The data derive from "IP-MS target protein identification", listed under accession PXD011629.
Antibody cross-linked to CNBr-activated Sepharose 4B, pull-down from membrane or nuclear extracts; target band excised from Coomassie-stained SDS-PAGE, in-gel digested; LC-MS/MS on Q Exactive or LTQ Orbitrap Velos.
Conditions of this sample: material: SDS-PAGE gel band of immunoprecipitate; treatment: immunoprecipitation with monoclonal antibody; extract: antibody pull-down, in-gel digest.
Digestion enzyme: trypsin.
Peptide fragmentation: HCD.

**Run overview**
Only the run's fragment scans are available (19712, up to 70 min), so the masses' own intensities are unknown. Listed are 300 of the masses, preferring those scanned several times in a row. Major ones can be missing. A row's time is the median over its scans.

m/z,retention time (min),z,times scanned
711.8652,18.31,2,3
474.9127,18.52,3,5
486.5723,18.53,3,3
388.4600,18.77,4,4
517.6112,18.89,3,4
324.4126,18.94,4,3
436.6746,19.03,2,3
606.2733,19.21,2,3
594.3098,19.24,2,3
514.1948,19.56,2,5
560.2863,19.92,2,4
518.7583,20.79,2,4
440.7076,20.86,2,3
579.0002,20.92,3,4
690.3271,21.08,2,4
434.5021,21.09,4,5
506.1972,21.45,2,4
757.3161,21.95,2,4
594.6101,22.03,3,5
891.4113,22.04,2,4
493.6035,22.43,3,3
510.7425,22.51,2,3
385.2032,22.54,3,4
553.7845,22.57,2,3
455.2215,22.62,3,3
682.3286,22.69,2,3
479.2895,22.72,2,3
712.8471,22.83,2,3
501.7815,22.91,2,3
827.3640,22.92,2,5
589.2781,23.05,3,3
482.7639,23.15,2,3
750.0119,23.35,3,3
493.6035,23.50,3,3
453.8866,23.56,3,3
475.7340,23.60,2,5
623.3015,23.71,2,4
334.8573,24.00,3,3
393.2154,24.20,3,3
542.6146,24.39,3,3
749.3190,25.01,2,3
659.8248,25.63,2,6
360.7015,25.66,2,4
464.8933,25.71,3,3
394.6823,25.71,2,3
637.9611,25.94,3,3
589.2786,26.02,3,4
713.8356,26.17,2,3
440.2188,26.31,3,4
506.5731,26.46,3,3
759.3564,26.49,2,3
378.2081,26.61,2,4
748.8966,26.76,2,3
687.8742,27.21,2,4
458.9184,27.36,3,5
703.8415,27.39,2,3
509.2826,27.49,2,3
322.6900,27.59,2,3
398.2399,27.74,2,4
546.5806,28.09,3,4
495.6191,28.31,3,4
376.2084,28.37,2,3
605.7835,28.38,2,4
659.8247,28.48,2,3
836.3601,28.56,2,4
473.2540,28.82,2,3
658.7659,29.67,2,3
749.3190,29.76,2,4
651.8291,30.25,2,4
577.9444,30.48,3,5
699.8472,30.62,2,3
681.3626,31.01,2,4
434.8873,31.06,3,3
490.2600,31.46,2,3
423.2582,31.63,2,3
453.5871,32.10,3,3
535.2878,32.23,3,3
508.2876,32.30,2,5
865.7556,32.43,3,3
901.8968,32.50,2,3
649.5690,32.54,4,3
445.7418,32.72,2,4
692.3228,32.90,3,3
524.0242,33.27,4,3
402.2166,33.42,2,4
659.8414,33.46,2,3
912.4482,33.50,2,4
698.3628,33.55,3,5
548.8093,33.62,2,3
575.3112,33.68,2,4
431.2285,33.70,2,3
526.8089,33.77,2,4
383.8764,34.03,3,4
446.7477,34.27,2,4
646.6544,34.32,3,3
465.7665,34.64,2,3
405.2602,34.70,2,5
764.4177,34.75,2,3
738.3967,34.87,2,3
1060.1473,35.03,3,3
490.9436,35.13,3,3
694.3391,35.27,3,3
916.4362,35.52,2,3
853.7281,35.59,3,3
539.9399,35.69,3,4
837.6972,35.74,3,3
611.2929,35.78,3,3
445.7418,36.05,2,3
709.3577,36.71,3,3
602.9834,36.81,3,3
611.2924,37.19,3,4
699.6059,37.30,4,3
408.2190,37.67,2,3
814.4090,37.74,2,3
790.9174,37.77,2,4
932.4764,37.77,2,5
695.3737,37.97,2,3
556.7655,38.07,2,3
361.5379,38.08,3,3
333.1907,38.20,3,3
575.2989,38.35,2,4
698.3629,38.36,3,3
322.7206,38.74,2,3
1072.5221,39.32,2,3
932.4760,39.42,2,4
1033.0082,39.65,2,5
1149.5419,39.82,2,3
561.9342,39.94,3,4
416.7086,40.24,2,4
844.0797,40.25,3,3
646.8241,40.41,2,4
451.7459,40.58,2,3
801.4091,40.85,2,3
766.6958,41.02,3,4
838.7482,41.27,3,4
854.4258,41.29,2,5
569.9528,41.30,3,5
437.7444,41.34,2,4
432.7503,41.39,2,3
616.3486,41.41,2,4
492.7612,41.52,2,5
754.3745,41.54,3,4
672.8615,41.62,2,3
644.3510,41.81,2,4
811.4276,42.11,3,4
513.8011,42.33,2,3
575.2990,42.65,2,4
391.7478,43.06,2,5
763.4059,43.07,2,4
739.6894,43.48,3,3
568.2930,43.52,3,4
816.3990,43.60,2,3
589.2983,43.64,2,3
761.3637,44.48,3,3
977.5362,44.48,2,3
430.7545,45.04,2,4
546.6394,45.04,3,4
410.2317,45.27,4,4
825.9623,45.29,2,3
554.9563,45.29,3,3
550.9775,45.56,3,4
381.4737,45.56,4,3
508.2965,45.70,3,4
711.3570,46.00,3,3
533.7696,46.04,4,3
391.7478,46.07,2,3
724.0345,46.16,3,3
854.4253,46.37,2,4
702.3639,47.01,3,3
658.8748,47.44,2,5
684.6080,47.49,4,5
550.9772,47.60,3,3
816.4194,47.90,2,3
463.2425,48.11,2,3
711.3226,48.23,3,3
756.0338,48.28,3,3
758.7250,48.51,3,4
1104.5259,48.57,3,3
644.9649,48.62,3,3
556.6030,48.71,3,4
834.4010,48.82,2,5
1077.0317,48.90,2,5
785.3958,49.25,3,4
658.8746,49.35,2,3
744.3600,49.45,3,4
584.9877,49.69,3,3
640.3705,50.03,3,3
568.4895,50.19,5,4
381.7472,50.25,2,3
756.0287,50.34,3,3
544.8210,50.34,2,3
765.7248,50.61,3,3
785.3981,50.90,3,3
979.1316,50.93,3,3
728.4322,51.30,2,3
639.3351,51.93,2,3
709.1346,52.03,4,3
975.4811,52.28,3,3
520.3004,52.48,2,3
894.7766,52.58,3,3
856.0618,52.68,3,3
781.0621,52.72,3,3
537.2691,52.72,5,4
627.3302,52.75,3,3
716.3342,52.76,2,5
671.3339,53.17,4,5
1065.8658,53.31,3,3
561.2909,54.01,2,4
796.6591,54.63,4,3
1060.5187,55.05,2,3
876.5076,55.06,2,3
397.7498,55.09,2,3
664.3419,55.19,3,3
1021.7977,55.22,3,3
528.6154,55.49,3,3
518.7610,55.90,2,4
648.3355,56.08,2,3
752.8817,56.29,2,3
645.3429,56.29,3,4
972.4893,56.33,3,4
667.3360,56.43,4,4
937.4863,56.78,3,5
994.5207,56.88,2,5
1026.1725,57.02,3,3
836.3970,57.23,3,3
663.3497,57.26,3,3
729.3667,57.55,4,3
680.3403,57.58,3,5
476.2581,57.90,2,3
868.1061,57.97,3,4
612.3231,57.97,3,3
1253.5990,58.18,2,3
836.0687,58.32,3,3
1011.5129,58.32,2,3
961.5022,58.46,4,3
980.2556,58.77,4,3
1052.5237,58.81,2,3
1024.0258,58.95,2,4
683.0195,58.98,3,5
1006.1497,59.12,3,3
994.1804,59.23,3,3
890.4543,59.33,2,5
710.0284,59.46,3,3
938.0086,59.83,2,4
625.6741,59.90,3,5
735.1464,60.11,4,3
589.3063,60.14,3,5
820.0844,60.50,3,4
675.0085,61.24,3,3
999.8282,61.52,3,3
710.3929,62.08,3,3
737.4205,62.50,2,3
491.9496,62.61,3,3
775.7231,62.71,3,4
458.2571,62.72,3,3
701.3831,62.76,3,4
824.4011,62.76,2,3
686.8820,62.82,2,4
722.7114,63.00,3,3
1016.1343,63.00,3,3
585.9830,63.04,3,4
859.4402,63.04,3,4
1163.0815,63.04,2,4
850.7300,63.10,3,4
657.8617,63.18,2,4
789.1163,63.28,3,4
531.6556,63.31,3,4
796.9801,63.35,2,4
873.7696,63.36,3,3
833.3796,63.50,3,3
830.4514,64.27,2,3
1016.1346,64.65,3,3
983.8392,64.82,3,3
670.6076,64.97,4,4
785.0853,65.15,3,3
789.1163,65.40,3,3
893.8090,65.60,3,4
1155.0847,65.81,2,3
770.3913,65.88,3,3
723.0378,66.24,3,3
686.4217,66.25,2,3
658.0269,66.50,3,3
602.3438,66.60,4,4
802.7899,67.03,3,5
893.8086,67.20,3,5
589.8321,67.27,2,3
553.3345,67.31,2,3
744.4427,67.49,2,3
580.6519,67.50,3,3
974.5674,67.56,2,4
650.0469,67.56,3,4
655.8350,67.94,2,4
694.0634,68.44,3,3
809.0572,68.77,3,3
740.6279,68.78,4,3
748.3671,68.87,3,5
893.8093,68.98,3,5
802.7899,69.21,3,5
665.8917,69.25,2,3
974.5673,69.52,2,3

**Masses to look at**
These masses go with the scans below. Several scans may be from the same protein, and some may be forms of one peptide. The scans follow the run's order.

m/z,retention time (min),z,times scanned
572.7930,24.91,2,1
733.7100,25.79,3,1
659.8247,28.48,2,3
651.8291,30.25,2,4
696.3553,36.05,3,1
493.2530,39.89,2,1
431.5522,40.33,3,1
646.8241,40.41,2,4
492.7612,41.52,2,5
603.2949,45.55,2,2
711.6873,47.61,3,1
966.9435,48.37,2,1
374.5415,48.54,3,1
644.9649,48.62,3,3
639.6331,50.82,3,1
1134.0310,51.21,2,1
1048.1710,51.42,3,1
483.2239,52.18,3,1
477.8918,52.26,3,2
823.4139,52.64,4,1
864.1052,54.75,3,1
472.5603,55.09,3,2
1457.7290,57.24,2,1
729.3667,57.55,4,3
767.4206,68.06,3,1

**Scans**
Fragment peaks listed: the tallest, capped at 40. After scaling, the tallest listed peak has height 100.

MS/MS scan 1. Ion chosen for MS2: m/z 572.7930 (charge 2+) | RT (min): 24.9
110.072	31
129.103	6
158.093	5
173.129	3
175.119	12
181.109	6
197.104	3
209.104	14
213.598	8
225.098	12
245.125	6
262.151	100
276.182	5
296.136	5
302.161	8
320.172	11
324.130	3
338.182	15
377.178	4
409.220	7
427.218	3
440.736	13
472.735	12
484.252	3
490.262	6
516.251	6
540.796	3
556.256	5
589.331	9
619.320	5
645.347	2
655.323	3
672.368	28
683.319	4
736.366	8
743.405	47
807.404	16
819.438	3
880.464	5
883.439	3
Interpreted peaks: 175.119 is y1 +R | 262.151 is y2 +S | 377.178 is y3 +D | 490.262 is y4 +I | 589.331 is y5 +V | 736.366 is y6 +M[Oxidation] | 807.404 is y7 +A | 472.735 is y8(2+) +H | 516.251 is y9(2+) +S | 338.182 is b3 +LSH | 409.220 is b4 +A | 556.256 is b5 +M[Oxidation] | 655.323 is b6 +V | 883.439 is b8 +ID | 158.093 is y1-NH3 | 245.125 is y2-NH3 | 672.368 is y6-CH4SO | 743.405 is y7-CH4SO | 880.464 is y8-CH4SO | 440.736 is y8-CH4SO(2+) | 484.252 is y9-CH4SO(2+) | 320.172 is b3-H2O | 819.438 is b8-CH4SO | 173.129 is a2 | 540.796 is precursor-CH4SO(2+) | 181.109 is internal HA-CO | 197.104 is internal SH-CO | 209.104 is internal HA | 225.098 is internal SH | 296.136 is internal SHA | 110.072 is imm H
Sequences that fit: {"LSHAM[Oxidation]VIDSR": "confident, 99%"}
From: Sorting and assembly machinery component 50 homolog (SAMM50, Q9Y512, Homo sapiens)

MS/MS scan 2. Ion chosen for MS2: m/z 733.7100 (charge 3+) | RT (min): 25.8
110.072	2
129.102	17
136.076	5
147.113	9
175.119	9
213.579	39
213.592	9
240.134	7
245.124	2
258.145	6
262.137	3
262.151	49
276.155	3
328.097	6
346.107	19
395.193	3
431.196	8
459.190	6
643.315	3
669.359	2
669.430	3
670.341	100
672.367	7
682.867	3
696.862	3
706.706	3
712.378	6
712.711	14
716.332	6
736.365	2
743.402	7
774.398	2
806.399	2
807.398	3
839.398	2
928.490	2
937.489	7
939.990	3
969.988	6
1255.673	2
Interpreted peaks: 175.119 is y1 +R | 262.151 is y2 +S | 736.365 is y6 | 807.398 is y7 +A | 258.145 is b2 +KE | 1255.673 is b12 | 696.862 is b13(2+) +H | 245.124 is y2-NH3 | 672.367 is y6-CH4SO | 743.402 is y7-CH4SO | 395.193 is y7-H2O(2+) | 240.134 is b2-H2O | 712.378 is precursor-CH4SO(3+) | 110.072 is imm H | 712.711 is precursor-CH4SO(3+) M+1
Sequences that fit: {"KESGHSLK[Methyl]SSLSHAM[Oxidation]VIDSR": "unlikely, 35%", "something else": "likely, 65%"}
From: Sorting and assembly machinery component 50 homolog (SAMM50, Q9Y512, Homo sapiens), if the peptide is right

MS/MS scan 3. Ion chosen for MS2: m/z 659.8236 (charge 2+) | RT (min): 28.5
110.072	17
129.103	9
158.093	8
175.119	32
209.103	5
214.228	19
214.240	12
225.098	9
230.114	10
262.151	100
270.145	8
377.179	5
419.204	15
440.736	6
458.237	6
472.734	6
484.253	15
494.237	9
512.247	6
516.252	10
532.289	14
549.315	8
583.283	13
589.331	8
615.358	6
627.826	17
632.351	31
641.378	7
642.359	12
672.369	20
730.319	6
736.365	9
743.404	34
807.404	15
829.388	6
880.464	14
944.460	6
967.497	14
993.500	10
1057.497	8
Compared with scan 1, this peptide measures about 174.06 Da heavier. Shared peaks include that scan's y1, y2, y3, y5, y6, y7, y8(2+) and y9(2+). Moved by the same mass: scan 1's b3 to 512.247 (b5 here), b4 to 583.283 (b6 here), b5 to 730.319 (b7 here), b6 to 829.388 (b8 here), b8 to 1057.497 (b10 here).
Interpreted peaks: 175.119 is y1 +R | 262.151 is y2 +S | 377.179 is y3 +D | 589.331 is y5 +VI | 736.365 is y6 +M[Oxidation] | 807.404 is y7 +A | 944.460 is y8 +H | 472.734 is y8(2+) | 516.252 is y9(2+) +S | 512.247 is b5 | 583.283 is b6 +A | 730.319 is b7 +M[Oxidation] | 829.388 is b8 +V | 1057.497 is b10 +ID | 158.093 is y1-NH3 | 672.369 is y6-CH4SO | 743.404 is y7-CH4SO | 880.464 is y8-CH4SO | 440.736 is y8-CH4SO(2+) | 967.497 is y9-CH4SO | 270.145 is b3-H2O | 494.237 is b5-H2O | 993.500 is b10-CH4SO | 484.253 is a5 | 627.826 is precursor-CH4SO(2+) | 209.103 is internal HA | 225.098 is internal SH | 110.072 is imm H
Sequences that fit: {"SSLSHAM[Oxidation]VIDSR": "confident, 99%"}
From: Sorting and assembly machinery component 50 homolog (SAMM50, Q9Y512, Homo sapiens)

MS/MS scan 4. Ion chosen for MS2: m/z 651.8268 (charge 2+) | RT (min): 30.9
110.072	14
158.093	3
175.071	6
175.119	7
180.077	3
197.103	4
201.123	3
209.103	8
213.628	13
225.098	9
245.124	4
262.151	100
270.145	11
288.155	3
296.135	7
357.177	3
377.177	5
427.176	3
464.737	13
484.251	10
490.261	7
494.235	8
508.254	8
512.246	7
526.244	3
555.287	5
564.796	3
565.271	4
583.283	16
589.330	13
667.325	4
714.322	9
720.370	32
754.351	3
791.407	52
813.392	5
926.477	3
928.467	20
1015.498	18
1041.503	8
Relative to scan 3, the neutral mass is about 15.99 Da lighter. The peaks in common include that scan's b5, b6, y1, y2, y3 and y5. Shifted by that mass: that scan's b7 to 714.322, b8 to 813.392, b10 to 1041.503, y6 to 720.370, y7 to 791.407.
Interpreted peaks: 175.119 is y1 +R | 262.151 is y2 +S | 377.177 is y3 +D | 490.261 is y4 +I | 589.330 is y5 +V | 720.370 is y6 +M | 791.407 is y7 +A | 928.467 is y8 +H | 464.737 is y8(2+) | 1015.498 is y9 +S | 508.254 is y9(2+) | 564.796 is y10(2+) +L | 175.071 is b2 +SS | 288.155 is b3 +L | 512.246 is b5 +SH | 583.283 is b6 +A | 714.322 is b7 +M | 813.392 is b8 +V | 926.477 is b9 +I | 1041.503 is b10 +D | 158.093 is y1-NH3 | 245.124 is y2-NH3 | 270.145 is b3-H2O | 357.177 is b4-H2O | 494.235 is b5-H2O | 565.271 is b6-H2O | 484.251 is a5 | 555.287 is a6 | 197.103 is internal SH-CO | 201.123 is internal SL | 209.103 is internal HA | 225.098 is internal SH | 296.135 is internal SHA | 427.176 is internal SHAM | 110.072 is imm H
Sequences that fit: {"SSLSHAMVIDSR": "confident, 99%"}
From: Sorting and assembly machinery component 50 homolog (SAMM50, Q9Y512, Homo sapiens)

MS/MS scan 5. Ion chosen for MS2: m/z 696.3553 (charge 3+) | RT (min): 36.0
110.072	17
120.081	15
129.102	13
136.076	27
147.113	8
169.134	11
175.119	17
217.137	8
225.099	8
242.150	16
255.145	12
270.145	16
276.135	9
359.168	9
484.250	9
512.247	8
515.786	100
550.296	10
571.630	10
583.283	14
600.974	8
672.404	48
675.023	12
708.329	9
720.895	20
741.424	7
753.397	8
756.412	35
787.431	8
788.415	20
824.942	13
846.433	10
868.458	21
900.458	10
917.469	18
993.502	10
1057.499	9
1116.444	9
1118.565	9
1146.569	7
Compared with scan 3, the neutral mass is about 768.41 Da heavier. Shared peaks include that scan's b5, b6, b10 and y1. Moved by the same mass, divided by the ion's charge: scan 3's y9(2+) to 900.458 (y16(2+) here).
Interpreted peaks: 175.119 is y1 +R | 672.404 is y6 | 787.431 is y7 +N[Deamidated] | 515.786 is y9(2+) +SR | 788.415 is y14(2+) | 900.458 is y16(2+) +SH | 512.247 is b5 | 583.283 is b6 +A | 1057.499 is b10 | 708.329 is b13(2+) +SRN[Deamidated] | 255.145 is y2-NH3 | 756.412 is y14-CH4SO(2+) | 868.458 is y16-CH4SO(2+) | 270.145 is b3-H2O | 993.502 is b10-CH4SO | 484.250 is a5 | 675.023 is precursor-CH4SO(3+) | 225.099 is internal SH | 359.168 is internal DSR | 110.072 is imm H
Sequences that fit: {"SSLSHAM[Oxidation]VIDSRN[Deamidated]SSILPR": "probable, 90%"}
From: Sorting and assembly machinery component 50 homolog (SAMM50, Q9Y512, Homo sapiens)

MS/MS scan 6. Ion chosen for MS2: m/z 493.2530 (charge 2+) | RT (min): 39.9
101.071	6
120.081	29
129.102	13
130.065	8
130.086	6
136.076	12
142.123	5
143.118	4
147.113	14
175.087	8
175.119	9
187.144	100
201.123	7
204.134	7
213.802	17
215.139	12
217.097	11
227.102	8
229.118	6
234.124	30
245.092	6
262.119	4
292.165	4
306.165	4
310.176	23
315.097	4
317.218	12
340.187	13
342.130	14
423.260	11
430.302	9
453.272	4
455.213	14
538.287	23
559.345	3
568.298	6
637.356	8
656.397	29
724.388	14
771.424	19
Interpreted peaks: 147.113 is y1 +K | 310.176 is y2 +Y | 423.260 is y3 +L | 538.287 is y4 +N[Deamidated] | 637.356 is y5 +V | 724.388 is y6 +S | 262.119 is b2 +NF | 129.102 is y1-H2O | 130.086 is y1-NH3 | 292.165 is y2-H2O | 245.092 is b2-NH3 | 234.124 is a2 | 120.081 is imm F | 136.076 is imm Y
Sequences that fit: {"NFSVN[Deamidated]LYK": "confident, 99%"}
From: Sorting and assembly machinery component 50 homolog (SAMM50, Q9Y512, Homo sapiens)

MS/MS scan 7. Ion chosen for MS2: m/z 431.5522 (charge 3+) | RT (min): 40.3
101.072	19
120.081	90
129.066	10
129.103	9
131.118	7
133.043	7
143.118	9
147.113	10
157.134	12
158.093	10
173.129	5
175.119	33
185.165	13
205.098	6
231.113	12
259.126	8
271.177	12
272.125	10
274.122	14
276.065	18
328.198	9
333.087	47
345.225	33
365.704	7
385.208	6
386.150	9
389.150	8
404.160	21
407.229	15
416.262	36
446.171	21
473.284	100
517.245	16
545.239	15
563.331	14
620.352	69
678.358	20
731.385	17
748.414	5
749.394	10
Interpreted peaks: 175.119 is y1 +R | 345.225 is y3 +GI | 416.262 is y4 +A | 473.284 is y5 +G | 620.352 is y6 +F | 748.414 is y7 +Q | 274.122 is b2 +IC[Carbamidomethyl] | 389.150 is b3 +D | 446.171 is b4 +G | 545.239 is b5 +V | 158.093 is y1-NH3 | 271.177 is y2-NH3 | 328.198 is y3-NH3 | 731.385 is y7-NH3 | 517.245 is a5 | 129.066 is internal GA | 205.098 is internal FG | 272.125 is internal DGV | 276.065 is internal C[Carbamidomethyl]D | 333.087 is internal C[Carbamidomethyl]DG | 101.072 is imm Q | 120.081 is imm F | 133.043 is imm C(cam)
Sequences that fit: {"IC[Carbamidomethyl]DGVQFGAGIR": "confident, 99%"}
From: Sorting and assembly machinery component 50 homolog (SAMM50, Q9Y512, Homo sapiens) (or a close relative)

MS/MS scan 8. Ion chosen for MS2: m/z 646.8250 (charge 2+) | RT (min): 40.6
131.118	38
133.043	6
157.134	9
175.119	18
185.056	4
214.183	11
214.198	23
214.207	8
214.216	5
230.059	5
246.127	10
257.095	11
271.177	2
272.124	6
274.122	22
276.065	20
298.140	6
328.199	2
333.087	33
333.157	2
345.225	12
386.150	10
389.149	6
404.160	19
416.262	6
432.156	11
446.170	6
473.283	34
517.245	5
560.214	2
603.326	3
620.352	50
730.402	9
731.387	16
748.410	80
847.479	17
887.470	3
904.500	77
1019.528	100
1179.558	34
Same neutral mass as scan 7, at another charge and at about the same time. The peaks in common include scan 7's b3, b4, y1, y3, y4, y5, y6 and y7.
Interpreted peaks: 175.119 is y1 +R | 345.225 is y3 +GI | 416.262 is y4 +A | 473.283 is y5 +G | 620.352 is y6 +F | 748.410 is y7 +Q | 847.479 is y8 +V | 904.500 is y9 +G | 1019.528 is y10 +D | 1179.558 is y11 +C[Carbamidomethyl] | 274.122 is b2 +IC[Carbamidomethyl] | 389.149 is b3 +D | 446.170 is b4 +G | 271.177 is y2-NH3 | 328.199 is y3-NH3 | 603.326 is y6-NH3 | 731.387 is y7-NH3 | 887.470 is y9-NH3 | 246.127 is a2 | 272.124 is internal DGV | 276.065 is internal C[Carbamidomethyl]D | 333.087 is internal C[Carbamidomethyl]DG | 333.157 is internal QFG | 432.156 is internal C[Carbamidomethyl]DGV | 133.043 is imm C(cam)
Sequences that fit: {"IC[Carbamidomethyl]DGVQFGAGIR": "confident, 99%"}
From: Sorting and assembly machinery component 50 homolog (SAMM50, Q9Y512, Homo sapiens) (or a close relative)

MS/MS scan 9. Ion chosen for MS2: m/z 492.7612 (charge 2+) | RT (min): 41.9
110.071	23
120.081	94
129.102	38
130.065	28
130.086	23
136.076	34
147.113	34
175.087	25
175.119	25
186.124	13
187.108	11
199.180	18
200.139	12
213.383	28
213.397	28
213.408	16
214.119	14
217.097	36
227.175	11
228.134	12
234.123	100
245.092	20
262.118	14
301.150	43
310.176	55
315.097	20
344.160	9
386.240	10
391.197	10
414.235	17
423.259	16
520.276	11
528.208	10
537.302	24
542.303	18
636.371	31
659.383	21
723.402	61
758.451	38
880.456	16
Against scan 6, this peptide measures about 0.98 Da lighter. The peaks in common include that scan's b2, y1, y2 and y3. Moved by the same mass: scan 6's y4 to 537.302, y5 to 636.371, y6 to 723.402.
Interpreted peaks: 147.113 is y1 +K | 310.176 is y2 +Y | 423.259 is y3 +L | 537.302 is y4 +N | 636.371 is y5 +V | 723.402 is y6 +S | 262.118 is b2 +NF | 129.102 is y1-H2O | 130.086 is y1-NH3 | 520.276 is y4-NH3 | 245.092 is b2-NH3 | 234.123 is a2 | 186.124 is internal VN-CO | 187.108 is internal SV | 200.139 is internal NL-CO | 214.119 is internal VN | 228.134 is internal NL | 301.150 is internal SVN | 391.197 is internal NLY | 414.235 is internal SVNL | 120.081 is imm F | 136.076 is imm Y
Sequences that fit: {"NFSVNLYK": "confident, 99%"}
From: Sorting and assembly machinery component 50 homolog (SAMM50, Q9Y512, Homo sapiens)

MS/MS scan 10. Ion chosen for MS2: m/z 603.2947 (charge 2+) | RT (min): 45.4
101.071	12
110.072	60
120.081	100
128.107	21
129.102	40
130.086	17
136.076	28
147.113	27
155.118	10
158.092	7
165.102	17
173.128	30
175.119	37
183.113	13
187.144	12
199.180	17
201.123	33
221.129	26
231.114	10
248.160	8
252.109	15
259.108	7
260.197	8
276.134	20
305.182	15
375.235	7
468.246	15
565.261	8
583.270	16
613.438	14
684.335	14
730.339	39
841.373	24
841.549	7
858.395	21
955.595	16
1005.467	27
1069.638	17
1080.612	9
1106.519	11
Interpreted peaks: 147.113 is y1 +K | 248.160 is y2 +T | 305.182 is y3 +G | 468.246 is y4 +Y | 583.270 is y5 +S[Formyl] | 730.339 is y6 +F | 858.395 is y7 +Q | 1005.467 is y8 +F | 1106.519 is y9 +T | 201.123 is b2 +VT | 129.102 is y1-H2O | 130.086 is y1-NH3 | 565.261 is y5-H2O | 841.373 is y7-NH3 | 183.113 is b2-H2O | 173.128 is a2 | 276.134 is internal FQ | 101.071 is imm Q | 120.081 is imm F | 136.076 is imm Y
Sequences that fit: {"VTFQFS[Formyl]YGTK": "probable, 90%"}
From: Sorting and assembly machinery component 50 homolog (SAMM50, Q9Y512, Homo sapiens)

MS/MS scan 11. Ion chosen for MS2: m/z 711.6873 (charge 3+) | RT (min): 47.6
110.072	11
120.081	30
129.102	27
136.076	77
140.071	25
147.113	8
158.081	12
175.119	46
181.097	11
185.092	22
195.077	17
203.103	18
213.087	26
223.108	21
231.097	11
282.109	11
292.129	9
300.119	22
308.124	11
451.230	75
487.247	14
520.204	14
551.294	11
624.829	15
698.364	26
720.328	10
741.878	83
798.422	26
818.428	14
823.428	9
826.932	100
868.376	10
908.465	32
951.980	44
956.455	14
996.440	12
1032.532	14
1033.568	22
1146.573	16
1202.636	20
Interpreted peaks: 175.119 is y1 +R | 451.230 is y3 +FE | 720.328 is y6 +PGN[Deamidated] | 487.247 is y8(2+) +PR | 551.294 is y9(2+) +K | 624.829 is y10(2+) +F | 698.364 is y11(2+) +F | 741.878 is y12(2+) +S | 798.422 is y13(2+) +L | 826.932 is y14(2+) +G | 908.465 is y15(2+) +Y | 951.980 is y16(2+) +S | 231.097 is b2 +ET | 956.455 is y8-NH3 | 213.087 is b2-H2O | 300.119 is b3-H2O | 520.204 is b5-H2O | 203.103 is a2 | 308.124 is internal SYG | 120.081 is imm F | 136.076 is imm Y
Sequences that fit: {"ETSYGLSFFKPRPGN[Deamidated]FER": "confident, 98%"}
From: Sorting and assembly machinery component 50 homolog (SAMM50, Q9Y512, Homo sapiens)

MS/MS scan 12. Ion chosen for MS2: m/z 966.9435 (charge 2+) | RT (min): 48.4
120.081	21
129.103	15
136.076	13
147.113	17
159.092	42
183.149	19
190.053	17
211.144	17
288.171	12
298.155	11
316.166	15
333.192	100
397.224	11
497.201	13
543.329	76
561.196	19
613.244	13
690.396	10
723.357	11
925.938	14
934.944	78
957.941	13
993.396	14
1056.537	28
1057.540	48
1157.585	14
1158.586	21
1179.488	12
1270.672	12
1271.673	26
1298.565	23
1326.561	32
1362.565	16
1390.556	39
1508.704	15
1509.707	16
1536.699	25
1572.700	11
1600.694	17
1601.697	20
Interpreted peaks: 147.113 is y1 +K | 333.192 is y2 +W | 543.329 is y4 +PI | 690.396 is y5 +F | 993.396 is b9 | 497.201 is b9(2+) | 1390.556 is b12 +YSF | 1600.694 is b14 +PI | 129.103 is y1-H2O | 316.166 is y2-NH3 | 1179.488 is b11-CH4SO | 613.244 is b11-H2O(2+) | 1326.561 is b12-CH4SO | 1536.699 is b14-CH4SO | 1362.565 is a12 | 1572.700 is a14 | 934.944 is precursor-CH4SO(2+) | 957.941 is precursor-H2O(2+) | 183.149 is internal PI-CO | 211.144 is internal PI | 397.224 is internal PIW | 120.081 is imm F | 136.076 is imm Y | 159.092 is imm W | 1601.697 is b14 M+1
Sequences that fit: {"ETDRGM[Oxidation]SAEYSFPIWK": "probable, 90%"}
From: Sorting and assembly machinery component 50 homolog (SAMM50, Q9Y512, Homo sapiens)

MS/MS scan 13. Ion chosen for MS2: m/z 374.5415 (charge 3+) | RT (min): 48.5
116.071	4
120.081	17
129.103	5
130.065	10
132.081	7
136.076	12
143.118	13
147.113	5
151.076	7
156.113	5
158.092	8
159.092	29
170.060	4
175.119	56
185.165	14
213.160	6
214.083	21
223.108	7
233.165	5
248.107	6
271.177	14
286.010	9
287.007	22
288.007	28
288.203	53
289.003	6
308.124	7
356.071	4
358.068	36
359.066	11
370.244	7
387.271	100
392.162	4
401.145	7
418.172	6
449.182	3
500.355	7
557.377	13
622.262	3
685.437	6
Interpreted peaks: 175.119 is y1 +R | 288.203 is y2 +L | 387.271 is y3 +V | 500.355 is y4 +I | 557.377 is y5 +G | 685.437 is y7 +GA | 622.262 is b6 | 158.092 is y1-NH3 | 271.177 is y2-NH3 | 370.244 is y3-NH3 | 185.165 is internal IV-CO | 213.160 is internal IV | 308.124 is internal SYG | 136.076 is imm Y | 159.092 is imm W
Sequences that fit: {"WSYGAGIVLR": "confident, 99%"}
From: Sorting and assembly machinery component 50 homolog (SAMM50, Q9Y512, Homo sapiens) (or a close relative)

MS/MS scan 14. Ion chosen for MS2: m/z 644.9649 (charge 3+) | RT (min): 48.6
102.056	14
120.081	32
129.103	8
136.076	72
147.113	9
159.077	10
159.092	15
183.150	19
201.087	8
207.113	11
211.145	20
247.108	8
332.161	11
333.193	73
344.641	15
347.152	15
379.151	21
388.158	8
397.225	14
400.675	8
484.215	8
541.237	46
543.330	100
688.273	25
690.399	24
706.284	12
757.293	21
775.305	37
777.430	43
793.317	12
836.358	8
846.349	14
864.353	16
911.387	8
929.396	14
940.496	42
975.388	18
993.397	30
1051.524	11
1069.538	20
The same neutral mass as scan 12, in a different charge state and at about the same time. Shared peaks include scan 12's b9, y1, y2, y4 and y5.
Interpreted peaks: 147.113 is y1 +K | 333.193 is y2 +W | 543.330 is y4 +PI | 690.399 is y5 +F | 777.430 is y6 +S | 940.496 is y7 +Y | 1069.538 is y8 +E | 706.284 is b6 | 793.317 is b7 +S | 864.353 is b8 +A | 993.397 is b9 +E | 129.103 is y1-H2O | 1051.524 is y8-H2O | 484.215 is b4-H2O | 541.237 is b5-H2O | 688.273 is b6-H2O | 344.641 is b6-H2O(2+) | 775.305 is b7-H2O | 388.158 is b7-H2O(2+) | 846.349 is b8-H2O | 929.396 is b9-CH4SO | 975.388 is b9-H2O | 102.056 is a1 | 836.358 is a8 | 159.077 is internal SA | 183.150 is internal PI-CO | 201.087 is internal AE | 211.145 is internal PI | 332.161 is internal SFP | 397.225 is internal PIW | 120.081 is imm F | 136.076 is imm Y | 159.092 is imm W
Sequences that fit: {"ETDRGM[Oxidation]SAEYSFPIWK": "confident, 99%"}
From: Sorting and assembly machinery component 50 homolog (SAMM50, Q9Y512, Homo sapiens)

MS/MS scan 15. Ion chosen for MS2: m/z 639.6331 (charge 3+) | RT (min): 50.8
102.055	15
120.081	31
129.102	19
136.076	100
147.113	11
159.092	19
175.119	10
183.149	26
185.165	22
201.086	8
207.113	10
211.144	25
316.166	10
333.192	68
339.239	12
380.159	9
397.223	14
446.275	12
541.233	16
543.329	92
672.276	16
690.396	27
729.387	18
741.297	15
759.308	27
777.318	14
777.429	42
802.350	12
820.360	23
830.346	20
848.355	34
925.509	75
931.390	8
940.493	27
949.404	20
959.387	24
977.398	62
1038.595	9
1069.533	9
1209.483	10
Against scan 12, this peptide measures about 15.99 Da lighter. Shared peaks include scan 12's y1, y2, y4 and y5. Moved by the same mass: scan 12's b9 to 977.398.
Interpreted peaks: 147.113 is y1 +K | 333.192 is y2 +W | 446.275 is y3 +I | 543.329 is y4 +P | 690.396 is y5 +F | 777.429 is y6 +S | 940.493 is y7 +Y | 1069.533 is y8 +E | 777.318 is b7 | 848.355 is b8 +A | 977.398 is b9 +E | 129.102 is y1-H2O | 316.166 is y2-NH3 | 541.233 is b5-H2O | 672.276 is b6-H2O | 759.308 is b7-H2O | 380.159 is b7-H2O(2+) | 830.346 is b8-H2O | 959.387 is b9-H2O | 1209.483 is b11-H2O | 102.055 is a1 | 820.360 is a8 | 949.404 is a9 | 183.149 is internal PI-CO | 201.086 is internal AE | 211.144 is internal PI | 397.223 is internal PIW | 120.081 is imm F | 136.076 is imm Y | 159.092 is imm W
Sequences that fit: {"ETDRGMSAEYSFPIWK": "confident, 99%"}
From: Sorting and assembly machinery component 50 homolog (SAMM50, Q9Y512, Homo sapiens)

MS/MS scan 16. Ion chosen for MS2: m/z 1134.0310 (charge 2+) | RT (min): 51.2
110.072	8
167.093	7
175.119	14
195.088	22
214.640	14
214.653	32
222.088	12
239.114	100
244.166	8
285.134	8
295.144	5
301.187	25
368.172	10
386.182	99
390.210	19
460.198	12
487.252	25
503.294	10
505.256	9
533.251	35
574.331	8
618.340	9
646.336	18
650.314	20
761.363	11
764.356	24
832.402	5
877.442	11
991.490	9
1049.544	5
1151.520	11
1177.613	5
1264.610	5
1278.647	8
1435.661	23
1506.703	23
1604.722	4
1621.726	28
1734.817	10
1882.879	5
Interpreted peaks: 244.166 is y2 +PK | 301.187 is y3 +G | 487.252 is y5 +GE | 650.314 is y6 +Y | 764.356 is y7 +N | 877.442 is y8 +L | 991.490 is y9 +N | 1151.520 is y10 +C[Carbamidomethyl] | 1264.610 is y11 +L | 1435.661 is y13 +GN | 1506.703 is y14 +A | 1621.726 is y15 +N[Deamidated] | 1734.817 is y16 +L | 239.114 is b2 +TH | 386.182 is b3 +F | 533.251 is b4 +F | 646.336 is b5 +L | 761.363 is b6 +N[Deamidated] | 832.402 is b7 +A | 368.172 is b3-H2O | 505.256 is a4 | 618.340 is a5 | 285.134 is internal HF | 295.144 is internal FF | 110.072 is imm H
Sequences that fit: {"THFFLN[Deamidated]AGNLC[Carbamidomethyl]NLNYGEGPK": "confident, 99%"}
From: Sorting and assembly machinery component 50 homolog (SAMM50, Q9Y512, Homo sapiens)

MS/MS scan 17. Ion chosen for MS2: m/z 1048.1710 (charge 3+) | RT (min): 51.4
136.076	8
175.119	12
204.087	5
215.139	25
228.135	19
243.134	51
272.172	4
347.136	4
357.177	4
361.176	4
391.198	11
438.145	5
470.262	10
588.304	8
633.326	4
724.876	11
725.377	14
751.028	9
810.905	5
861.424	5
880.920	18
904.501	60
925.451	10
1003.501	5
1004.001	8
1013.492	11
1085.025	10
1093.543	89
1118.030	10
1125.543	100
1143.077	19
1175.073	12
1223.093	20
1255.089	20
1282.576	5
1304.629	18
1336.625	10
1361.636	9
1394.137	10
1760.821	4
Interpreted peaks: 175.119 is y1 +R | 904.501 is y9 | 724.876 is y13(2+) | 810.905 is y15(2+) +GD | 861.424 is y16(2+) +T | 925.451 is y17(2+) +Q | 1003.501 is y19(2+) +GV | 1125.543 is y21(2+) +PM[Oxidation] | 1175.073 is y22(2+) +V | 1255.089 is y23(2+) +C[Carbamidomethyl] | 1336.625 is y24(2+) +Y | 243.134 is b2 +LE | 470.262 is b4 +LN | 633.326 is b5 +Y | 1093.543 is y21-CH4SO(2+) | 1143.077 is y22-CH4SO(2+) | 1223.093 is y23-CH4SO(2+) | 1304.629 is y24-CH4SO(2+) | 215.139 is a2 | 228.135 is internal LN | 357.177 is internal ELN | 391.198 is internal LNY | 438.145 is internal NYC[Carbamidomethyl] | 136.076 is imm Y | 725.377 is y13(2+) M+1 | 1004.001 is y19(2+) M+1
Sequences that fit: {"LELNYC[Carbamidomethyl]VPM[Oxidation]GVQTGDRIC[Carbamidomethyl]DGVQFGAGIR picked at isotope +1": "probable, 90%"}
From: Sorting and assembly machinery component 50 homolog (SAMM50, Q9Y512, Homo sapiens)

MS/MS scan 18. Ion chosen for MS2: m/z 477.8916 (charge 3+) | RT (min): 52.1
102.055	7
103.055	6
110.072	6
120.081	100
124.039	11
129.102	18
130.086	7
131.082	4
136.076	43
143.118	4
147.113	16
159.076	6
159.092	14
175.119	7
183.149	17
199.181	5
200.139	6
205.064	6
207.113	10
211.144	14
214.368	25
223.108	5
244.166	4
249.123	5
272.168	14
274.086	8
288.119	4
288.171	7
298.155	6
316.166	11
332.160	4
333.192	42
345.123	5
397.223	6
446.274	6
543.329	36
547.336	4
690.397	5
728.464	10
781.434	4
Relative to scan 12, this peptide measures about 501.22 Da lighter. Recurring here: that scan's y1, y2, y4 and y5.
Interpreted peaks: 147.113 is y1 +K | 333.192 is y2 +W | 446.274 is y3 +I | 543.329 is y4 +P | 272.168 is y4(2+) | 690.397 is y5 +F | 205.064 is b2 +GM[Oxidation] | 129.102 is y1-H2O | 130.086 is y1-NH3 | 316.166 is y2-NH3 | 274.086 is b3-H2O | 345.123 is b4-H2O | 131.082 is internal SA-CO | 159.076 is internal SA | 183.149 is internal PI-CO | 211.144 is internal PI | 288.119 is internal SAE | 332.160 is internal SFP | 397.223 is internal PIW | 102.055 is imm E | 120.081 is imm F | 136.076 is imm Y | 159.092 is imm W
Sequences that fit: {"GM[Oxidation]SAEYSFPIWK": "confident, 99%"}
From: Sorting and assembly machinery component 50 homolog (SAMM50, Q9Y512, Homo sapiens)

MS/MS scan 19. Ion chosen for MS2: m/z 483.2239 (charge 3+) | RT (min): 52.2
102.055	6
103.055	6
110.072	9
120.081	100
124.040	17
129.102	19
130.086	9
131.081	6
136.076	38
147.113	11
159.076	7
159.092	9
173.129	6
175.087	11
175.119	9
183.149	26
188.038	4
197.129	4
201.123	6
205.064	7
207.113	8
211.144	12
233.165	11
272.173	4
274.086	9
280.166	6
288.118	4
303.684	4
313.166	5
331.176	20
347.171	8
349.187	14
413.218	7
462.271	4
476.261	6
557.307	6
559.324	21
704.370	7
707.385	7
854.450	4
Interpreted peaks: 147.113 is y1 +K | 349.187 is y2 +W[Oxidation] | 462.271 is y3 +I | 559.324 is y4 +P | 280.166 is y4(2+) | 205.064 is b2 +GM[Oxidation] | 129.102 is y1-H2O | 130.086 is y1-NH3 | 331.176 is y2-H2O | 274.086 is b3-H2O | 131.081 is internal SA-CO | 159.076 is internal SA | 183.149 is internal PI-CO | 211.144 is internal PI | 288.118 is internal SAE | 413.218 is internal PIW[Oxidation] | 102.055 is imm E | 120.081 is imm F | 136.076 is imm Y | 159.092 is imm W
Sequences that fit: {"GM[Oxidation]SAEYSFPIW[Oxidation]K": "possible, 40%", "something else": "possible, 60%"}
From: Sorting and assembly machinery component 50 homolog (SAMM50, Q9Y512, Homo sapiens), if the peptide is right

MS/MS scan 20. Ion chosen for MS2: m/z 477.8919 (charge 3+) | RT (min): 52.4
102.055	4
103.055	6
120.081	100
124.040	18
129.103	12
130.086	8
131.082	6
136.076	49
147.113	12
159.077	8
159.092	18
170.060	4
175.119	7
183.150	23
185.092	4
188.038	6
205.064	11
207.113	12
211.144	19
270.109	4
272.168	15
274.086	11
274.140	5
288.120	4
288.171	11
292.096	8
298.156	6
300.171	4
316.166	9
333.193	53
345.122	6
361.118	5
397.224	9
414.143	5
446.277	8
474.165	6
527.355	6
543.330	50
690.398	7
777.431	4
Same precursor as scan 18 and at about the same time. Shared peaks include that scan's b2, y1, y2, y3, y4, y4(2+) and y5.
Interpreted peaks: 147.113 is y1 +K | 333.193 is y2 +W | 446.277 is y3 +I | 543.330 is y4 +P | 272.168 is y4(2+) | 690.398 is y5 +F | 777.431 is y6 +S | 205.064 is b2 +GM[Oxidation] | 292.096 is b3 +S | 129.103 is y1-H2O | 130.086 is y1-NH3 | 316.166 is y2-NH3 | 274.086 is b3-H2O | 345.122 is b4-H2O | 474.165 is b5-H2O | 131.082 is internal SA-CO | 159.077 is internal SA | 183.150 is internal PI-CO | 211.144 is internal PI | 270.109 is internal SAE-H2O | 288.120 is internal SAE | 300.171 is internal IW | 397.224 is internal PIW | 102.055 is imm E | 120.081 is imm F | 136.076 is imm Y | 159.092 is imm W
Sequences that fit: {"GM[Oxidation]SAEYSFPIWK": "confident, 99%"}
From: Sorting and assembly machinery component 50 homolog (SAMM50, Q9Y512, Homo sapiens)

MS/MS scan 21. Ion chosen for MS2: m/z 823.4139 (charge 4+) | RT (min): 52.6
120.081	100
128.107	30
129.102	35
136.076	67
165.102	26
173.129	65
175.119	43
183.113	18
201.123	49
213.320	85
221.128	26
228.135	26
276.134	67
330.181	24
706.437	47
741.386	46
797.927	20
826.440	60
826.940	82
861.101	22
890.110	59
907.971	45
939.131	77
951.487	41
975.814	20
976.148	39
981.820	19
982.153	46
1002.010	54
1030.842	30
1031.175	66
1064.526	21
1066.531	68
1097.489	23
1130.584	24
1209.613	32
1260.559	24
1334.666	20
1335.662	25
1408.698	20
Interpreted peaks: 175.119 is y1 +R | 741.386 is y12(2+) | 797.927 is y13(2+) +L | 826.440 is y14(2+) +G | 907.971 is y15(2+) +Y | 951.487 is y16(2+) +S | 1002.010 is y17(2+) +T | 1066.531 is y18(2+) +E | 1130.584 is y19(2+) +K | 1209.613 is y21(2+) +GT | 861.101 is y22(3+) +Y | 1334.666 is y23(2+) +S | 890.110 is y23(3+) | 939.131 is y24(3+) +F | 981.820 is y25(3+) +Q | 1030.842 is y26(3+) +F | 1064.526 is y27(3+) +T | 201.123 is b2 +VT | 183.113 is b2-H2O | 330.181 is b3-H2O | 173.129 is a2 | 276.134 is internal FQ | 120.081 is imm F | 136.076 is imm Y | 826.940 is y14(2+) M+1 | 982.153 is y25(3+) M+1 | 1031.175 is y26(3+) M+1
Sequences that fit: {"VTFQFSYGTKETSYGLSFFKPRPGNFER": "confident, 99%"}
From: Sorting and assembly machinery component 50 homolog (SAMM50, Q9Y512, Homo sapiens)

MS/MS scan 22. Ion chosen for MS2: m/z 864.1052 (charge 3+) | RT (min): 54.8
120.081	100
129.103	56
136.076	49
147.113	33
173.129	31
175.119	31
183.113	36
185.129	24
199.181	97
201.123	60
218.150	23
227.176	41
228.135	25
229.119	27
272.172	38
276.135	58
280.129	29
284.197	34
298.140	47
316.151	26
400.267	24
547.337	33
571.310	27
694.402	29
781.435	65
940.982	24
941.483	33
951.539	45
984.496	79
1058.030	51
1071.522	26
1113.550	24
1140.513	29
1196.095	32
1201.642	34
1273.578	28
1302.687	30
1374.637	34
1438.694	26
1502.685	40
Against scan 21, the neutral mass is about 700.33 Da lighter. Recurring here: that scan's b2 and y1. Shifted by that mass, divided by the ion's charge: that scan's y23(2+) to 984.496 (y17(2+) here).
Interpreted peaks: 175.119 is y1 +R | 272.172 is y2 +P | 400.267 is y3 +K | 547.337 is y4 +F | 694.402 is y5 +F | 781.435 is y6 +S | 951.539 is y8 +GL | 1201.642 is y10 +SY | 1302.687 is y11 +T | 940.982 is y16(2+) | 984.496 is y17(2+) +S | 1058.030 is y18(2+) +F | 201.123 is b2 +VT | 1113.550 is y19-NH3(2+) | 183.113 is b2-H2O | 173.129 is a2 | 276.135 is internal FQ | 120.081 is imm F | 136.076 is imm Y | 941.483 is y16(2+) M+1
Sequences that fit: {"VTFQFSYGTKETSYGLSFFKPR": "confident, 99%"}
From: Sorting and assembly machinery component 50 homolog (SAMM50, Q9Y512, Homo sapiens)

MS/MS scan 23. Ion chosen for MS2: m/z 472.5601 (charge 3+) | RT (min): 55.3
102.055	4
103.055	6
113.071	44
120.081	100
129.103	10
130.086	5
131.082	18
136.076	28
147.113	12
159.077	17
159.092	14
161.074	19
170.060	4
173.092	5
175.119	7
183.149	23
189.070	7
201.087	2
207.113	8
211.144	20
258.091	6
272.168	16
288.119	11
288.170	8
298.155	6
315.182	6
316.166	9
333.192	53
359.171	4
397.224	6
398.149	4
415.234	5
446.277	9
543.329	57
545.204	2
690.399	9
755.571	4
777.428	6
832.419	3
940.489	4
Compared with scan 18, this peptide measures about 15.99 Da lighter. Recurring here: that scan's y1, y2, y3, y4, y4(2+) and y5. Shifted by that mass: that scan's b2 to 189.070.
Interpreted peaks: 147.113 is y1 +K | 333.192 is y2 +W | 446.277 is y3 +I | 543.329 is y4 +P | 272.168 is y4(2+) | 690.399 is y5 +F | 777.428 is y6 +S | 940.489 is y7 +Y | 189.070 is b2 +GM | 129.103 is y1-H2O | 130.086 is y1-NH3 | 315.182 is y2-H2O | 316.166 is y2-NH3 | 258.091 is b3-H2O | 161.074 is a2 | 131.082 is internal SA-CO | 159.077 is internal SA | 173.092 is internal AE-CO | 183.149 is internal PI-CO | 201.087 is internal AE | 211.144 is internal PI | 288.119 is internal SAE | 397.224 is internal PIW | 102.055 is imm E | 120.081 is imm F | 136.076 is imm Y | 159.092 is imm W
Sequences that fit: {"GMSAEYSFPIWK": "confident, 99%"}
From: Sorting and assembly machinery component 50 homolog (SAMM50, Q9Y512, Homo sapiens)

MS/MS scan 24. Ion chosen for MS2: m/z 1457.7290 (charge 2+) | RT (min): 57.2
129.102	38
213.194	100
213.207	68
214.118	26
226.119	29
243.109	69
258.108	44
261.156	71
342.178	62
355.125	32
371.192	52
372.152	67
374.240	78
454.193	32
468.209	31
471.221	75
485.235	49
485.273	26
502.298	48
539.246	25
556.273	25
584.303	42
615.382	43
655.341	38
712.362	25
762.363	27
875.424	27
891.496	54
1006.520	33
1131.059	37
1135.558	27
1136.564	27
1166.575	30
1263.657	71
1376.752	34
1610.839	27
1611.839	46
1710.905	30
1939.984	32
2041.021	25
Interpreted peaks: 261.156 is y2 +NK | 374.240 is y3 +L | 502.298 is y4 +Q | 615.382 is y5 +L | 891.496 is y7 +FE | 1006.520 is y8 +D | 1135.558 is y9 +E | 1263.657 is y10 +K | 1376.752 is y11 +I | 1610.839 is y13 +SF | 214.118 is b2 +VN | 342.178 is b3 +Q | 471.221 is b4 +E | 584.303 is b5 +L | 655.341 is b6 +A | 712.362 is b7 +G | 875.424 is b8 +Y | 129.102 is y1-H2O | 485.273 is y4-NH3 | 454.193 is b4-NH3 | 243.109 is internal NQ | 258.108 is internal QE | 371.192 is internal QEL | 372.152 is internal NQE | 485.235 is internal NQEL | 1136.564 is y9 M+1 | 1611.839 is y13 M+1
Sequences that fit: {"VNQELAGYTGGDVSFIKEDFELQLNK": "confident, 99%"}
From: Sorting and assembly machinery component 50 homolog (SAMM50, Q9Y512, Homo sapiens)

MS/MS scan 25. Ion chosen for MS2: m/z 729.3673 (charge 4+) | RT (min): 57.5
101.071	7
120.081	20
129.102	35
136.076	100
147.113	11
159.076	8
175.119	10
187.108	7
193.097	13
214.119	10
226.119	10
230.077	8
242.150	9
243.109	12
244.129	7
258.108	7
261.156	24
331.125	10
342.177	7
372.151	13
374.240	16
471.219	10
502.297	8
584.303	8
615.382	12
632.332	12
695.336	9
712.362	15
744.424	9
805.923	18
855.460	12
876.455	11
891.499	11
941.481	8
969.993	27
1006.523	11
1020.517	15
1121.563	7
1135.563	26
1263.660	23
Same neutral mass as scan 24, at another charge and at about the same time. Recurring here: scan 24's y2, y3, y4, y5, y7, y8, y9 and y10.
Interpreted peaks: 147.113 is y1 +K | 261.156 is y2 +N | 374.240 is y3 +L | 502.297 is y4 +Q | 615.382 is y5 +L | 744.424 is y6 +E | 891.499 is y7 +F | 1006.523 is y8 +D | 1135.563 is y9 +E | 1263.660 is y10 +K | 632.332 is y10(2+) | 805.923 is y13(2+) +SFI | 855.460 is y14(2+) +V | 941.481 is y16(2+) +GD | 969.993 is y17(2+) +G | 1020.517 is y18(2+) +T | 214.119 is b2 +VN | 342.177 is b3 +Q | 471.219 is b4 +E | 584.303 is b5 +L | 712.362 is b7 +AG | 129.102 is y1-H2O | 244.129 is y2-NH3 | 1121.563 is y20-H2O(2+) | 695.336 is b7-NH3 | 159.076 is internal TG | 187.108 is internal VS | 230.077 is internal GGD | 242.150 is internal LQ | 243.109 is internal NQ | 258.108 is internal QE | 331.125 is internal TGGD | 372.151 is internal NQE | 101.071 is imm Q | 120.081 is imm F | 136.076 is imm Y
Sequences that fit: {"VNQELAGYTGGDVSFIKEDFELQLNK": "confident, 99%"}
From: Sorting and assembly machinery component 50 homolog (SAMM50, Q9Y512, Homo sapiens)

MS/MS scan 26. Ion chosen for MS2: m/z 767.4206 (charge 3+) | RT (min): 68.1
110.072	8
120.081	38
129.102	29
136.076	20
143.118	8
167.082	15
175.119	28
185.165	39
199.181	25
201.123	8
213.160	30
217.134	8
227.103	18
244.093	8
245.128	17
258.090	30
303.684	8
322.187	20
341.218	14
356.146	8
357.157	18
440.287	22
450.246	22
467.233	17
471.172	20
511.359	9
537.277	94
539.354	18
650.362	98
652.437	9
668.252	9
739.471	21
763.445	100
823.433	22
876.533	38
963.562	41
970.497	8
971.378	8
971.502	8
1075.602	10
Interpreted peaks: 175.119 is y1 +R | 322.187 is y2 +F | 450.246 is y3 +Q | 537.277 is y4 +S | 650.362 is y5 +L | 763.445 is y6 +L | 876.533 is y7 +L | 963.562 is y8 +S | 213.160 is b2 +LV | 539.354 is b6 | 652.437 is b7 +L | 739.471 is b8 +S | 185.165 is a2 | 511.359 is a6 | 201.123 is internal LS | 227.103 is internal PE | 244.093 is internal DQ | 341.218 is internal GGLL | 356.146 is internal PEE | 471.172 is internal PEED | 120.081 is imm F
Sequences that fit: {"LVVGGLLSPEEDQSLLLSQFR": "confident, 99%"}
From: Nucleolar complex protein 4 homolog (NOC4L, Q9BVI4, Homo sapiens)

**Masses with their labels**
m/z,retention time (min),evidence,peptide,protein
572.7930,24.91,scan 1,LSHAM[Oxidation]VIDSR,SAMM50
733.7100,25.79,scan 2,KESGHSLK[Methyl]SSLSHAM[Oxidation]VIDSR (only a guess),"SAMM50, if the peptide is right"
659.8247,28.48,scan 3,SSLSHAM[Oxidation]VIDSR,SAMM50
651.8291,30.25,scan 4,SSLSHAMVIDSR,SAMM50
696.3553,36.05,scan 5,SSLSHAM[Oxidation]VIDSRN[Deamidated]SSILPR,SAMM50
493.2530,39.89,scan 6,NFSVN[Deamidated]LYK,SAMM50
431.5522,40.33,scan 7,IC[Carbamidomethyl]DGVQFGAGIR,SAMM50 (or a close relative)
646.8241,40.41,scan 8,IC[Carbamidomethyl]DGVQFGAGIR,SAMM50 (or a close relative)
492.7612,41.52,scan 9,NFSVNLYK,SAMM50
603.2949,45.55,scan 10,VTFQFS[Formyl]YGTK,SAMM50
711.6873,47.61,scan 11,ETSYGLSFFKPRPGN[Deamidated]FER,SAMM50
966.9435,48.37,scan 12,ETDRGM[Oxidation]SAEYSFPIWK,SAMM50
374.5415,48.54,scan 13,WSYGAGIVLR,SAMM50 (or a close relative)
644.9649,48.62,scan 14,ETDRGM[Oxidation]SAEYSFPIWK,SAMM50
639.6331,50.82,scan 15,ETDRGMSAEYSFPIWK,SAMM50
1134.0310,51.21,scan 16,THFFLN[Deamidated]AGNLC[Carbamidomethyl]NLNYGEGPK,SAMM50
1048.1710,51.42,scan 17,LELNYC[Carbamidomethyl]VPM[Oxidation]GVQTGDRIC[Carbamidomethyl]DGVQFGAGIR picked at isotope +1,SAMM50
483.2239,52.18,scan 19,GM[Oxidation]SAEYSFPIW[Oxidation]K (only a guess),"SAMM50, if the peptide is right"
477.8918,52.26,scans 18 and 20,GM[Oxidation]SAEYSFPIWK,SAMM50
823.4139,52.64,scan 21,VTFQFSYGTKETSYGLSFFKPRPGNFER,SAMM50
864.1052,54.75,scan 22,VTFQFSYGTKETSYGLSFFKPR,SAMM50
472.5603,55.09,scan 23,GMSAEYSFPIWK,SAMM50
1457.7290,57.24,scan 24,VNQELAGYTGGDVSFIKEDFELQLNK,SAMM50
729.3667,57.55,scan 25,VNQELAGYTGGDVSFIKEDFELQLNK,SAMM50
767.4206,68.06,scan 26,LVVGGLLSPEEDQSLLLSQFR,NOC4L

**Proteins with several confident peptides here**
- Scans 1, 3, 4, 5, 6, 7, 8, 9, 10, 11, 12, 13, 14, 15, 16, 17, 18, 20, 21, 22, 23, 24 and 25: 15 peptides of Sorting and assembly machinery component 50 homolog (SAMM50, Q9Y512, Homo sapiens). These scans cover residues 159-194, 206-221, 256-274, 281-306, 393-412, 424-433 and 440-467 of its 469 residues. 2 of the peptides could also come from a close relative. Scans 2 and 19 may belong here too.